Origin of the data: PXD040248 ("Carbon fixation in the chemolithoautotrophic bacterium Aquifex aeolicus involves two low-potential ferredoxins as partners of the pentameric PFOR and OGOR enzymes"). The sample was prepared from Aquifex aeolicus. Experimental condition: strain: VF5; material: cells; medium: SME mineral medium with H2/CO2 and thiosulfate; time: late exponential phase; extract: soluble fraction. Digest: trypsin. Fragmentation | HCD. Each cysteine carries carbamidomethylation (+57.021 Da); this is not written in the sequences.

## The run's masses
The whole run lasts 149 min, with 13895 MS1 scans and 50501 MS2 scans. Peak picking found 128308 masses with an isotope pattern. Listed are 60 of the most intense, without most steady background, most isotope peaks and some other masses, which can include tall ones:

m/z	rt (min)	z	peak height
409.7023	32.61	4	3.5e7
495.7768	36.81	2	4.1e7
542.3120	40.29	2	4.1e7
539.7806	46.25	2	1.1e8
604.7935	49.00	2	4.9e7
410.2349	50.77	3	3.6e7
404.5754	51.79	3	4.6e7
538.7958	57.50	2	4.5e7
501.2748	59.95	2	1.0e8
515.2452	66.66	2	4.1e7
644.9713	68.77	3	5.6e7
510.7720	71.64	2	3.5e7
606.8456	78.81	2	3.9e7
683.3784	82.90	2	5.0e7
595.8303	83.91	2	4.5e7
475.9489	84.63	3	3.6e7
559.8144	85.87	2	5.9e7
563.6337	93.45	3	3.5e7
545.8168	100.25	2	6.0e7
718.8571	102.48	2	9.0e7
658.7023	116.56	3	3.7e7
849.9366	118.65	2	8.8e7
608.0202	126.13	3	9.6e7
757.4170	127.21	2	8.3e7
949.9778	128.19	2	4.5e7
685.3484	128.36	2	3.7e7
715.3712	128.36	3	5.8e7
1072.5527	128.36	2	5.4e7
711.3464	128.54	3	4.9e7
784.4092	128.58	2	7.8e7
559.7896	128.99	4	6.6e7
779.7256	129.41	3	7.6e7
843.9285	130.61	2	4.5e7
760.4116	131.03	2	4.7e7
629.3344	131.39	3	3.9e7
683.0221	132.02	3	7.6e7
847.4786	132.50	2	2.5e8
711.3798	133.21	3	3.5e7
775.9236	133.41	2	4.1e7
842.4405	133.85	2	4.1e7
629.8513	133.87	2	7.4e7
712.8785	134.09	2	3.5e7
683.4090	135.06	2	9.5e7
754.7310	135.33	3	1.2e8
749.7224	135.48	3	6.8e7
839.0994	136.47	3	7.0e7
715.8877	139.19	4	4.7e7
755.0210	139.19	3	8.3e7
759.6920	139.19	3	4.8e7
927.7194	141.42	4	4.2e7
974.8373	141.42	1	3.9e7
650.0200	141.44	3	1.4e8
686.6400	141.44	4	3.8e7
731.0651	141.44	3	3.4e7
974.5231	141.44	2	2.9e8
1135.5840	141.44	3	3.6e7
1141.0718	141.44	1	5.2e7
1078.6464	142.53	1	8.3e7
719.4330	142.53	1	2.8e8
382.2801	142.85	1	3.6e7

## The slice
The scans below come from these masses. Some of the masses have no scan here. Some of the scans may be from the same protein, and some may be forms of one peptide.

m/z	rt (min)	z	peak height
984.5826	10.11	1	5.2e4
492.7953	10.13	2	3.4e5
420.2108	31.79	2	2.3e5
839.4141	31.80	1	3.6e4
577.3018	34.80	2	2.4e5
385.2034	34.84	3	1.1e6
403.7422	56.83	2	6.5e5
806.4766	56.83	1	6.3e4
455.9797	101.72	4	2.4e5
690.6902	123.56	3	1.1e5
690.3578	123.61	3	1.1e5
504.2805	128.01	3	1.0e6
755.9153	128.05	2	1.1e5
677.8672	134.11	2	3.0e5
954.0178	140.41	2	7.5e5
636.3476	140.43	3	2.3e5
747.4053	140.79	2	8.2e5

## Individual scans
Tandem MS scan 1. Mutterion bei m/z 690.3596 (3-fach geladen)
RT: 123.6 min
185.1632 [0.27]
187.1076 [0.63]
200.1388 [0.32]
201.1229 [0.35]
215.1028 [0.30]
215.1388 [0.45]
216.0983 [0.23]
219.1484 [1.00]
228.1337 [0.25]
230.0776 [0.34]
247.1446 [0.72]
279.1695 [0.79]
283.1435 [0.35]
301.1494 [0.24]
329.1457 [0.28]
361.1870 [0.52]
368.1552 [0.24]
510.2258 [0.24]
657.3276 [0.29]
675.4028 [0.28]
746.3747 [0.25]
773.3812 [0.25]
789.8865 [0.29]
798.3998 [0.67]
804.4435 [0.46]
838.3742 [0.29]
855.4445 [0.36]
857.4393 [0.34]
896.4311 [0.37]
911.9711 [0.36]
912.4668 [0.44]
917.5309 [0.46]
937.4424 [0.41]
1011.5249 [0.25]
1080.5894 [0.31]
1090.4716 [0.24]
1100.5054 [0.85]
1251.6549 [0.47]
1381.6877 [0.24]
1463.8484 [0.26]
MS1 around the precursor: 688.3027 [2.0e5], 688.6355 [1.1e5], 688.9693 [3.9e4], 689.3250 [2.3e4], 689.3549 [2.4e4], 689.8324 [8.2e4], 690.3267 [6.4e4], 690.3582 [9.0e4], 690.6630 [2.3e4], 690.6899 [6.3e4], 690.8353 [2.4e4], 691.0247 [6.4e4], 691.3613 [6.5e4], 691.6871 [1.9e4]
Assignment: VFNLSQEGNYLEEATKVK - 90%
From: Spermatogenesis-associated protein 20-like TRX domain-containing protein (aq_2146, O67902)
Fragment annotation: 219.1484 (a2+), 247.1446 (b2+), 361.1870 (b3+), 675.4028 (y6+), 746.3747 (y13-NH3++), 789.8865 (y14-NH3++), 798.3998 (y14++), 804.4435 (y7+), 911.9711 (y16++), 912.4668 (y16++ iso1), 917.5309 (y8+), 1080.5894 (y9+), 1251.6549 (y11+)

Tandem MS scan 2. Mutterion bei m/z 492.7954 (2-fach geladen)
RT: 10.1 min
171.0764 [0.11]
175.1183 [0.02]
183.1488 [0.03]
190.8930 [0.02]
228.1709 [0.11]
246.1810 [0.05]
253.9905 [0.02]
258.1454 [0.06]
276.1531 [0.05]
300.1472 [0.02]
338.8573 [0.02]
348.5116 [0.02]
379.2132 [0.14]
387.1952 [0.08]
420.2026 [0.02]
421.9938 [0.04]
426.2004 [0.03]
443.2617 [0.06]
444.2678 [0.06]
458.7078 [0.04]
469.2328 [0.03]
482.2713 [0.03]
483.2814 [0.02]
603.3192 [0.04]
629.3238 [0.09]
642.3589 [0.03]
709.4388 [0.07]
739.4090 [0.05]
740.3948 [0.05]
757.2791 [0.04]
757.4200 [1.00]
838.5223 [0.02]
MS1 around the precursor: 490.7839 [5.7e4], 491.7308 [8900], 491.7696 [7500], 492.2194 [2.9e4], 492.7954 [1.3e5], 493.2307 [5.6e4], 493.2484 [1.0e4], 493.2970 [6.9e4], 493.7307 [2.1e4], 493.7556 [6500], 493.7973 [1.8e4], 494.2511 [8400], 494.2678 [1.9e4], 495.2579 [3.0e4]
Assignment: VKPLRDEK - 90%
From: Spermatogenesis-associated protein 20-like TRX domain-containing protein (aq_2146, O67902)
Fragment annotation: 228.1709 (b2+), 258.1454 (y2-H2O+), 276.1531 (y2+), 379.2132 (y6++), 443.2617 (y7++), 482.2713 (internal PLRD), 642.3589 (y5-H2O+), 709.4388 (b6+), 739.4090 (y6-H2O+), 740.3948 (y6-NH3+), 757.4200 (y6+)

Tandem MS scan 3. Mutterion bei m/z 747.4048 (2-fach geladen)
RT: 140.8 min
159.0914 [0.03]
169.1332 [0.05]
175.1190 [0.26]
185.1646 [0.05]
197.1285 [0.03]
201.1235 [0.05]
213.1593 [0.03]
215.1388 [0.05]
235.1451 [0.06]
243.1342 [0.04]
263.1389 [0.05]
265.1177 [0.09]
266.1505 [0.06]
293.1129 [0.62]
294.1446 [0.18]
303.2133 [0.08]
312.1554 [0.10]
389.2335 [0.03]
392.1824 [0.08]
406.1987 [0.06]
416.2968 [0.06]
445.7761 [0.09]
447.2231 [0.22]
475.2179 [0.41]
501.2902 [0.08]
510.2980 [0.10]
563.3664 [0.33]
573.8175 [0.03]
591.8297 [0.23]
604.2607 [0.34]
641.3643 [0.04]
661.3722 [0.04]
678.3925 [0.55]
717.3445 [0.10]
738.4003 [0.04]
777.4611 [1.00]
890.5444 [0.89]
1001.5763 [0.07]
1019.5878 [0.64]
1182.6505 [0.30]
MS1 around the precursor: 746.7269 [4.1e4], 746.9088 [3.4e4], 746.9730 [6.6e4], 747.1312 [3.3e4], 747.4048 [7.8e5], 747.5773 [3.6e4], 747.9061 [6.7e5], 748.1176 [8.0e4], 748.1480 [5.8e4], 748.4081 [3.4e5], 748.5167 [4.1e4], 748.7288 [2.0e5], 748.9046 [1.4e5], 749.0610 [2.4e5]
Assignment: [-17.0265]-QTVYEIVDFLKR - 99%
From: Spermatogenesis-associated protein 20-like TRX domain-containing protein (aq_2146, O67902)
Fragment annotation: 175.1190 (y1+), 185.1646 (internal IV-CO), 201.1235 (internal TV), 213.1593 (internal IV), 215.1388 (internal EI-CO), 235.1451 (internal VY-CO), 243.1342 (internal EI), 263.1389 (internal VY), 265.1177 (internal YE-CO), 293.1129 (internal YE), 294.1446 (b3-H2O+), 303.2133 (y2+), 312.1554 (b3+), 389.2335 (y6++), 392.1824 (internal VYE), 406.1987 (internal YEI), 416.2968 (y3+), 445.7761 (y7++), 447.2231 (a4+), 475.2179 (b4+), 501.2902 (y8-H2O++), 510.2980 (y8++), 563.3664 (y4+), 591.8297 (y9++), 604.2607 (b5+), 641.3643 (y10++), 661.3722 (y5-NH3+), 678.3925 (y5+), 717.3445 (b6+), 738.4003 (precursor-H2O++), 777.4611 (y6+), 890.5444 (y7+), 1001.5763 (y8-H2O+), 1019.5878 (y8+), 1182.6505 (y9+)

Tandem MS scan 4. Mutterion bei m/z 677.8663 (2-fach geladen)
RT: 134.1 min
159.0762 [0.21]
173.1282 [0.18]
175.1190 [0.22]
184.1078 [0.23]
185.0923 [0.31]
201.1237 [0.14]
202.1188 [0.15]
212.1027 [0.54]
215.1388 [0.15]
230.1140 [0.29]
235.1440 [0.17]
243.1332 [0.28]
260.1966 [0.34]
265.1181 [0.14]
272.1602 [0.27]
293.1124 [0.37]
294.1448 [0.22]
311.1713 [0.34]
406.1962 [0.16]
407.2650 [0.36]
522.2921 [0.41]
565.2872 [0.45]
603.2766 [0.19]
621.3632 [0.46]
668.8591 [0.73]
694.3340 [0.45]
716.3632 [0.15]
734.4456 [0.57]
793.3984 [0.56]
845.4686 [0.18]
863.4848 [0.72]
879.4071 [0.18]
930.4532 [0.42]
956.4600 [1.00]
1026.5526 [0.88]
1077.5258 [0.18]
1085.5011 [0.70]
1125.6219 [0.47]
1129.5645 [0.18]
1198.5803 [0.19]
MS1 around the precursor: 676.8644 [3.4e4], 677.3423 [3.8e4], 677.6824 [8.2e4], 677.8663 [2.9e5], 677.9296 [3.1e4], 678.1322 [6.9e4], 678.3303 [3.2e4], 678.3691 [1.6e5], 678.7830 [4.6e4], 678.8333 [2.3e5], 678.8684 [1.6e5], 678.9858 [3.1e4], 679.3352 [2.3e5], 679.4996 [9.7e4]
Assignment: QTVYEIVDFLK - 99%
From: Spermatogenesis-associated protein 20-like TRX domain-containing protein (aq_2146, O67902)
Fragment annotation: 173.1282 (internal TV-CO), 201.1237 (internal TV), 202.1188 (a2+), 212.1027 (b2-H2O+), 215.1388 (internal EI-CO), 230.1140 (b2+), 243.1332 (internal EI), 260.1966 (y2+), 265.1181 (internal YE-CO), 293.1124 (internal YE), 311.1713 (b3-H2O+), 406.1962 (internal YEI), 407.2650 (y3+), 522.2921 (y4+), 603.2766 (b5-H2O+), 621.3632 (y5+), 668.8591 (precursor-H2O++), 716.3632 (b6-H2O+), 734.4456 (y6+), 863.4848 (y7+), 930.4532 (b8-H2O+), 1026.5526 (y8+), 1077.5258 (b9-H2O+), 1125.6219 (y9+)
Probably co-isolated: SALEYVEGFWR/2 at m/z 678.83, with 159.0762 (b2+), 175.1190 (y1+), 272.1602 (b3+), 565.2872 (y4+), 694.3340 (y5+), 793.3984 (y6+), 956.4600 (y7+), 1085.5011 (y8+)

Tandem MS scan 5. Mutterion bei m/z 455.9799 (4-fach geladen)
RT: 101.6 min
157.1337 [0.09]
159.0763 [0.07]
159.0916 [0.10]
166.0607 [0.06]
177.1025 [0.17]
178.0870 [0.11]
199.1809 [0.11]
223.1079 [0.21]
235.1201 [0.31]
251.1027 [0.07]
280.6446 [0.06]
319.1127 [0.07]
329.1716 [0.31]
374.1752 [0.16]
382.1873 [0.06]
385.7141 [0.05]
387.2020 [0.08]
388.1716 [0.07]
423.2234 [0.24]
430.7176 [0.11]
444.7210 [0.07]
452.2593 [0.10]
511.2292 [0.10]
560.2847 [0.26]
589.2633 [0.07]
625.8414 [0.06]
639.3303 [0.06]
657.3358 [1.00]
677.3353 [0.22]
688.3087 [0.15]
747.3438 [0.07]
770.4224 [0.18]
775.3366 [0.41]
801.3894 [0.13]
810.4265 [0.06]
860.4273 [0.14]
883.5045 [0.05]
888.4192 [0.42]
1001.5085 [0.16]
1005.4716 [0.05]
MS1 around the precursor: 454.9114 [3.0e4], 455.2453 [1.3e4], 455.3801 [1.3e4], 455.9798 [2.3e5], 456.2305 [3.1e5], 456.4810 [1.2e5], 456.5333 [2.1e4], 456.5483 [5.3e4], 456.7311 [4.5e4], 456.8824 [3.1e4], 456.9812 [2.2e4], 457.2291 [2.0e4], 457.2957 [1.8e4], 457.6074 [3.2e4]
Assignment: YSTDREWILPHFEK - 90%
From: Spermatogenesis-associated protein 20-like TRX domain-containing protein (aq_2146, O67902)
Fragment annotation: 159.0916 (imm(W)), 223.1079 (a2+), 235.1201 (internal PH), 251.1027 (b2+), 280.6446 (y4++), 329.1716 (y5++), 382.1873 (internal PHF), 385.7141 (y6++), 423.2234 (y3+), 511.2292 (internal PHFE), 560.2847 (y4+), 639.3303 (y5-H2O+), 657.3358 (y5+), 770.4224 (y6+), 883.5045 (y7+)

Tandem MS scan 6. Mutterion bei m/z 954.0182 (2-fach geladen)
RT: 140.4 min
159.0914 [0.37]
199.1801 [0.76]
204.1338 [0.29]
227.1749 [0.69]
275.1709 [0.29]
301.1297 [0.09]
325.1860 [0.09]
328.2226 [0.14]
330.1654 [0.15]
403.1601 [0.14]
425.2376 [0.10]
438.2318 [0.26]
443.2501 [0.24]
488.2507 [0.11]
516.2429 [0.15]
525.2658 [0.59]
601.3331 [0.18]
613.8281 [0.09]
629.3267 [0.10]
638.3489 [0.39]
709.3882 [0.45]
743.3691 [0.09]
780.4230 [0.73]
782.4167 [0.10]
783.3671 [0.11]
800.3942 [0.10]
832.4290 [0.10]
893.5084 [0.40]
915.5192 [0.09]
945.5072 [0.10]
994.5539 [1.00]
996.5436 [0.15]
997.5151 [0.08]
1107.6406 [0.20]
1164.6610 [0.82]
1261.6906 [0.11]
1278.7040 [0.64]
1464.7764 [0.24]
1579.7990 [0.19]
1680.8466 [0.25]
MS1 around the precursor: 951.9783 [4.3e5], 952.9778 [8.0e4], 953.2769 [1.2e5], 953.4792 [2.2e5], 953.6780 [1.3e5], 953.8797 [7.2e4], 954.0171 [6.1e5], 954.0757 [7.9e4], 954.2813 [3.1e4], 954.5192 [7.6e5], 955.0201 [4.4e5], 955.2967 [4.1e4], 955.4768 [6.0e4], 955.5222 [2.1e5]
Assignment: ILTDWNGLTIAALSYAGK - 99%
From: Spermatogenesis-associated protein 20-like TRX domain-containing protein (aq_2146, O67902)
Fragment annotation: 159.0914 (imm(W)), 199.1801 (a2+), 204.1338 (y2+), 227.1749 (b2+), 275.1709 (y3+), 301.1297 (internal WN), 328.2226 (b3+), 330.1654 (internal LTD), 403.1601 (internal TDW), 425.2376 (b4-H2O+), 438.2318 (y4+), 443.2501 (b4+), 516.2429 (internal LTDW), 525.2658 (y5+), 601.3331 (a5+), 629.3267 (b5+), 638.3489 (y6+), 709.3882 (y7+), 743.3691 (b6+), 780.4230 (y8+), 783.3671 (b7-NH3+), 800.3942 (b7+), 893.5084 (y9+), 945.5072 (precursor-NH3++), 994.5539 (y10+), 1107.6406 (y11+), 1164.6610 (y12+), 1278.7040 (y13+), 1464.7764 (y14+), 1579.7990 (y15+), 1680.8466 (y16+)

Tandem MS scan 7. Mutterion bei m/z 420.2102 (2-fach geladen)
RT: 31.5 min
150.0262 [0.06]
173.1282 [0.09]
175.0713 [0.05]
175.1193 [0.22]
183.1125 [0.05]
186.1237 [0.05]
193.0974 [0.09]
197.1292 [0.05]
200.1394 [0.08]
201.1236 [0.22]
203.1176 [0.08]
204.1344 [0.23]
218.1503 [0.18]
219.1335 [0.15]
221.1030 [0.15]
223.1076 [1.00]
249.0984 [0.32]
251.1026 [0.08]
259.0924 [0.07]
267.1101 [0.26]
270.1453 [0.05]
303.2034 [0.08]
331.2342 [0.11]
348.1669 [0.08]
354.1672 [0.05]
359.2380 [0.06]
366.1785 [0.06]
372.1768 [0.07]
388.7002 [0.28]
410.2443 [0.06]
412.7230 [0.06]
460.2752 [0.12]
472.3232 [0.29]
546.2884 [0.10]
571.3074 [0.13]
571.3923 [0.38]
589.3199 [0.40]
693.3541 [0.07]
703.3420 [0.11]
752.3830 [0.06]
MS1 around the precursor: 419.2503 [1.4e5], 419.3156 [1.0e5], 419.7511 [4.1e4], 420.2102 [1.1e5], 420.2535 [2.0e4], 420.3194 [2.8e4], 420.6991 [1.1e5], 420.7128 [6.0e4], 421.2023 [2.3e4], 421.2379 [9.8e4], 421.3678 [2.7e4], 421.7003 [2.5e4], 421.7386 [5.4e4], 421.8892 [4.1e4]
Assignment: SYEELAK - 99%
From: Spermatogenesis-associated protein 20-like TRX domain-containing protein (aq_2146, O67902)
Fragment annotation: 200.1394 (y2-H2O+), 201.1236 (y2-NH3+), 218.1503 (y2+), 223.1076 (a2+), 251.1026 (b2+), 331.2342 (y3+), 354.1672 (internal EEL-H2O), 372.1768 (internal EEL), 460.2752 (y4+), 571.3074 (y5-H2O+), 589.3199 (y5+), 752.3830 (y6+)

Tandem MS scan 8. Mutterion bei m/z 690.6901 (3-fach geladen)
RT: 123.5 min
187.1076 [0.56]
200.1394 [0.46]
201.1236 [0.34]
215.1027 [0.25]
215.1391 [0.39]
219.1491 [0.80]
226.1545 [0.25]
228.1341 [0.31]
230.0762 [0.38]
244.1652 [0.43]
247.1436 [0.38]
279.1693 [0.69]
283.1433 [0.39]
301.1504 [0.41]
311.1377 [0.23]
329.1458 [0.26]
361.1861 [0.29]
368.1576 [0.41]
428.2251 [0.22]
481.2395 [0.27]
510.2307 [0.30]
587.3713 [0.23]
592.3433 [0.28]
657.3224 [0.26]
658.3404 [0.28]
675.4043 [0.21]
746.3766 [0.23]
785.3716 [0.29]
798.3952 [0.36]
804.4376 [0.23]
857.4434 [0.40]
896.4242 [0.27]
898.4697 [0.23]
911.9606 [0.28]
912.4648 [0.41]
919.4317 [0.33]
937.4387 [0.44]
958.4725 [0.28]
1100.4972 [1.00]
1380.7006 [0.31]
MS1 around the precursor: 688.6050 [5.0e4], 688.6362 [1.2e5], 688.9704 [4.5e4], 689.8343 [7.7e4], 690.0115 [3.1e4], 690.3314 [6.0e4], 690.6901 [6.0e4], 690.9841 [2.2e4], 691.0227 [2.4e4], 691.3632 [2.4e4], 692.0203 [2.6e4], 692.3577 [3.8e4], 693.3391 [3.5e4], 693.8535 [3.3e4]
Assignment: VFNLSQEGNYLEEATKVK isolated at M+1 - 90%
From: Spermatogenesis-associated protein 20-like TRX domain-containing protein (aq_2146, O67902)
Fragment annotation: 219.1491 (a2+), 247.1436 (b2+), 361.1861 (b3+), 675.4043 (y6+), 746.3766 (y13-NH3++), 798.3952 (y14++), 804.4376 (y7+), 911.9606 (y16++), 912.4648 (y16++ iso1), 1380.7006 (y12+)

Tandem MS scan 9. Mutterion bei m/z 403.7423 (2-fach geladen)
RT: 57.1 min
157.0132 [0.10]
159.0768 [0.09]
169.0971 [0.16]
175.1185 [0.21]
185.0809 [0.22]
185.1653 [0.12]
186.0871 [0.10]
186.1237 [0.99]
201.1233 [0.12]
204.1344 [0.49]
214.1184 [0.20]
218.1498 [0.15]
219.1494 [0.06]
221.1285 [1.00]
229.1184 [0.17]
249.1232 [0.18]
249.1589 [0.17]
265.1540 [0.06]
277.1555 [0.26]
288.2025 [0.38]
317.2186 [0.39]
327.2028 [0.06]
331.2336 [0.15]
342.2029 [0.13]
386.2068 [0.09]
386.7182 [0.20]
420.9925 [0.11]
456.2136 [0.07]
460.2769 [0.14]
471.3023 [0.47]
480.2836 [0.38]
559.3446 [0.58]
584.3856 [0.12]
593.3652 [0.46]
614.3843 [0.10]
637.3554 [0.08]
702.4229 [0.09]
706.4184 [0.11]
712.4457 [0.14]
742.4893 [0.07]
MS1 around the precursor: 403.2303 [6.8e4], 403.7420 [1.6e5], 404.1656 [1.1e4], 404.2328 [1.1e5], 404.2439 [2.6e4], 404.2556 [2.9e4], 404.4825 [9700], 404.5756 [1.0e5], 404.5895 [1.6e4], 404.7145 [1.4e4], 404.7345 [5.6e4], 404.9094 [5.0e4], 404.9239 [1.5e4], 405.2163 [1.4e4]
Assignment: NVLYIGK - 95%
From: Spermatogenesis-associated protein 20-like TRX domain-containing protein (aq_2146, O67902)
Fragment annotation: 186.1237 (a2+), 204.1344 (y2+), 214.1184 (b2+), 317.2186 (y3+), 327.2028 (b3+), 480.2836 (y4+), 593.3652 (y5+)

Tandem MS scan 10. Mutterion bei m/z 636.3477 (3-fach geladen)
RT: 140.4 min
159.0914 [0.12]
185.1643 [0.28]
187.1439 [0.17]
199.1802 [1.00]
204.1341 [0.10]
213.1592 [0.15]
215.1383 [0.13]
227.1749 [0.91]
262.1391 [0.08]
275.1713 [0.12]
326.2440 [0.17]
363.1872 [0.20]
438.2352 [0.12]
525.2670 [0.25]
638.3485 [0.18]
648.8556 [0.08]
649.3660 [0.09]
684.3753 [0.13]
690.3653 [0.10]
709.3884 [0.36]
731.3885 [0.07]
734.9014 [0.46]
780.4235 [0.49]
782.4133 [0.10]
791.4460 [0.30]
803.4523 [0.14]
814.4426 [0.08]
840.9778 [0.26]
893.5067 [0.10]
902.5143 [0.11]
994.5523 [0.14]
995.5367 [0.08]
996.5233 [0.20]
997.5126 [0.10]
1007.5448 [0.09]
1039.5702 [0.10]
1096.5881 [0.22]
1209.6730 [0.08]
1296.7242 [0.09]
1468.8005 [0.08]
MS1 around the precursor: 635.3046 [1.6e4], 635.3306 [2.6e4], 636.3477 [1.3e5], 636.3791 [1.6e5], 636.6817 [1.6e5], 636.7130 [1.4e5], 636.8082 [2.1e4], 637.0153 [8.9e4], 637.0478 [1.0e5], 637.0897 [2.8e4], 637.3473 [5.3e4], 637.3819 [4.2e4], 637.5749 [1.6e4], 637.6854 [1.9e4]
Same neutral mass as scan 6, at another charge and at about the same time. The peaks in common include scan 6's y3+, y4+, y5+, y6+, y7+, y8+, y9+ and y10+.
Assignment: ILTDWNGLTIAALSYAGK - 99%
From: Spermatogenesis-associated protein 20-like TRX domain-containing protein (aq_2146, O67902)
Fragment annotation: 159.0914 (imm(W)), 187.1439 (internal LT-CO), 199.1802 (a2+), 204.1341 (y2+), 215.1383 (internal LT), 227.1749 (b2+), 275.1713 (y3+), 438.2352 (y4+), 525.2670 (y5+), 638.3485 (y6+), 709.3884 (y7+), 780.4235 (y8+), 893.5067 (y9+), 994.5523 (y10+), 996.5233 (b9-H2O+)

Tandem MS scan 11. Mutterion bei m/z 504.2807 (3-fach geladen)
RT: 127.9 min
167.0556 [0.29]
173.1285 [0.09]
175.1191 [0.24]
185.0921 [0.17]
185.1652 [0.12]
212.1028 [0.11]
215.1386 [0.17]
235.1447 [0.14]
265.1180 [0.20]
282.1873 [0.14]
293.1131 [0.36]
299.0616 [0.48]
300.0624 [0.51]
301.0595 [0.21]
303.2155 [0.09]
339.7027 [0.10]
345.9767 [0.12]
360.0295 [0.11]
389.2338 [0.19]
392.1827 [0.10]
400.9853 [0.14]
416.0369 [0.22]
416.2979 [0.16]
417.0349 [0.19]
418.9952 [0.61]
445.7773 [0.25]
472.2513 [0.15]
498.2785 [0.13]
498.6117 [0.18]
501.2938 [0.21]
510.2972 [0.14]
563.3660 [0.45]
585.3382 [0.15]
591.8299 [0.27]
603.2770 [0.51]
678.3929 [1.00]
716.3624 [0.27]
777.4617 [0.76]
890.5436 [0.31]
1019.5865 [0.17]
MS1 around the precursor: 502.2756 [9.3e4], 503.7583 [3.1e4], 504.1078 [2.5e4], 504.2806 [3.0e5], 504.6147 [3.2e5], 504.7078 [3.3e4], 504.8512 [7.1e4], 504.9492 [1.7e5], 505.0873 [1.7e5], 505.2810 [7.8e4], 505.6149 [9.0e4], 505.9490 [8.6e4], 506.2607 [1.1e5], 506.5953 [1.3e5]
Relative to scan 3, this peptide measures about 17.03 Da heavier. Recurring here: that scan's y5+, y6+, y6++, y7+, y7++, y8+, y8++ and y9++.
Assignment: QTVYEIVDFLKR - 99%
From: Spermatogenesis-associated protein 20-like TRX domain-containing protein (aq_2146, O67902)
Fragment annotation: 175.1191 (y1+), 212.1028 (b2-H2O+), 265.1180 (internal YE-CO), 282.1873 (y4++), 293.1131 (internal YE), 303.2155 (y2+), 339.7027 (y5++), 389.2338 (y6++), 392.1827 (internal VYE), 416.2979 (y3+), 445.7773 (y7++), 498.2785 (precursor-H2O+++), 498.6117 (precursor-H2O+++ iso1), 501.2938 (y8-H2O++), 510.2972 (y8++), 563.3660 (y4+), 591.8299 (y9++), 603.2770 (b5-H2O+), 678.3929 (y5+), 716.3624 (b6-H2O+), 777.4617 (y6+), 890.5436 (y7+), 1019.5865 (y8+)

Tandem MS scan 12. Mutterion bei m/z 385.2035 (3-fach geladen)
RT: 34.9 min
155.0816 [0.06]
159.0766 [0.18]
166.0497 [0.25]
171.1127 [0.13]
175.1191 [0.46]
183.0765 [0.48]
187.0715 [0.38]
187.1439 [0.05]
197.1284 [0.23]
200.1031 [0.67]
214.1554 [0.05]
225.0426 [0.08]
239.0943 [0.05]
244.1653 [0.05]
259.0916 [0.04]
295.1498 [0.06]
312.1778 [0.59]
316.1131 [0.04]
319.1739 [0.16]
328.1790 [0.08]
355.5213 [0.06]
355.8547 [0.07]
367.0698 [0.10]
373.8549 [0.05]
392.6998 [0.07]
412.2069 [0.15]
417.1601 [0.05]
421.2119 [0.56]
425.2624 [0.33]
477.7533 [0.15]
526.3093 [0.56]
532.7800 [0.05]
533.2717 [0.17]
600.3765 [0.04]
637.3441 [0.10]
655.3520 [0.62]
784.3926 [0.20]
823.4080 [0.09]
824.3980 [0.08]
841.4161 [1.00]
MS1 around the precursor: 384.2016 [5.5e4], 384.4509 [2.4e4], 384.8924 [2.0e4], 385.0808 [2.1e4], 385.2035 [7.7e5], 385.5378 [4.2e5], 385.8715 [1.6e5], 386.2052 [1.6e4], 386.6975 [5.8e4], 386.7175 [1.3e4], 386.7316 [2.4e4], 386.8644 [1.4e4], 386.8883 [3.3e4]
Assignment: AQIGEETIHR - 99%
From: Spermatogenesis-associated protein 20-like TRX domain-containing protein (aq_2146, O67902)
Fragment annotation: 159.0766 (internal GE-CO), 171.1127 (internal IG), 175.1191 (y1+), 183.0765 (b2-NH3+), 187.0715 (internal GE), 200.1031 (b2+), 259.0916 (internal EE), 295.1498 (y2-NH3+), 312.1778 (y2+), 316.1131 (internal GEE), 319.1739 (y5-H2O++), 328.1790 (y5++), 392.6998 (y6++), 412.2069 (y7-H2O++), 417.1601 (internal GEET), 421.2119 (y7++), 425.2624 (y3+), 477.7533 (y8++), 526.3093 (y4+), 532.7800 (y9-H2O++), 533.2717 (y9-NH3++), 637.3441 (y5-H2O+), 655.3520 (y5+), 784.3926 (y6+), 823.4080 (y7-H2O+), 841.4161 (y7+)

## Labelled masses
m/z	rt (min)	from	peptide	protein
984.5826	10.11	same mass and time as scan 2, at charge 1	VKPLRDEK	Spermatogenesis-associated protein 20-like TRX domain-containing protein (O67902)
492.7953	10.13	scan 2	VKPLRDEK	Spermatogenesis-associated protein 20-like TRX domain-containing protein (O67902)
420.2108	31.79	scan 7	SYEELAK	Spermatogenesis-associated protein 20-like TRX domain-containing protein (O67902)
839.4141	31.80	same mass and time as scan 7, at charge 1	SYEELAK	Spermatogenesis-associated protein 20-like TRX domain-containing protein (O67902)
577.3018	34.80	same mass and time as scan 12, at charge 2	AQIGEETIHR	Spermatogenesis-associated protein 20-like TRX domain-containing protein (O67902)
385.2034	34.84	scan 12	AQIGEETIHR	Spermatogenesis-associated protein 20-like TRX domain-containing protein (O67902)
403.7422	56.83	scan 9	NVLYIGK	Spermatogenesis-associated protein 20-like TRX domain-containing protein (O67902)
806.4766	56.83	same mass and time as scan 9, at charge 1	NVLYIGK	Spermatogenesis-associated protein 20-like TRX domain-containing protein (O67902)
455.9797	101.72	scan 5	YSTDREWILPHFEK	Spermatogenesis-associated protein 20-like TRX domain-containing protein (O67902)
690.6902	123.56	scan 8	VFNLSQEGNYLEEATKVK isolated at M+1	Spermatogenesis-associated protein 20-like TRX domain-containing protein (O67902)
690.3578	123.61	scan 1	VFNLSQEGNYLEEATKVK	Spermatogenesis-associated protein 20-like TRX domain-containing protein (O67902)
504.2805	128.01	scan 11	QTVYEIVDFLKR	Spermatogenesis-associated protein 20-like TRX domain-containing protein (O67902)
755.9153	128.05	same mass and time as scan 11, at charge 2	QTVYEIVDFLKR	Spermatogenesis-associated protein 20-like TRX domain-containing protein (O67902)
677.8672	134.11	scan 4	QTVYEIVDFLK	Spermatogenesis-associated protein 20-like TRX domain-containing protein (O67902)
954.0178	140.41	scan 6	ILTDWNGLTIAALSYAGK	Spermatogenesis-associated protein 20-like TRX domain-containing protein (O67902)
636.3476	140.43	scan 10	ILTDWNGLTIAALSYAGK	Spermatogenesis-associated protein 20-like TRX domain-containing protein (O67902)
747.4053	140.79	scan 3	[-17.0265]-QTVYEIVDFLKR	Spermatogenesis-associated protein 20-like TRX domain-containing protein (O67902)

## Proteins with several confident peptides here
- Scans 1, 2, 3, 4, 5, 6, 7, 8, 9, 10, 11 and 12: 9 peptides of Spermatogenesis-associated protein 20-like TRX domain-containing protein (aq_2146, O67902). These scans cover residues 176-185, 255-268, 294-305, 352-369, 373-386 and 414-439 of its 692 residues.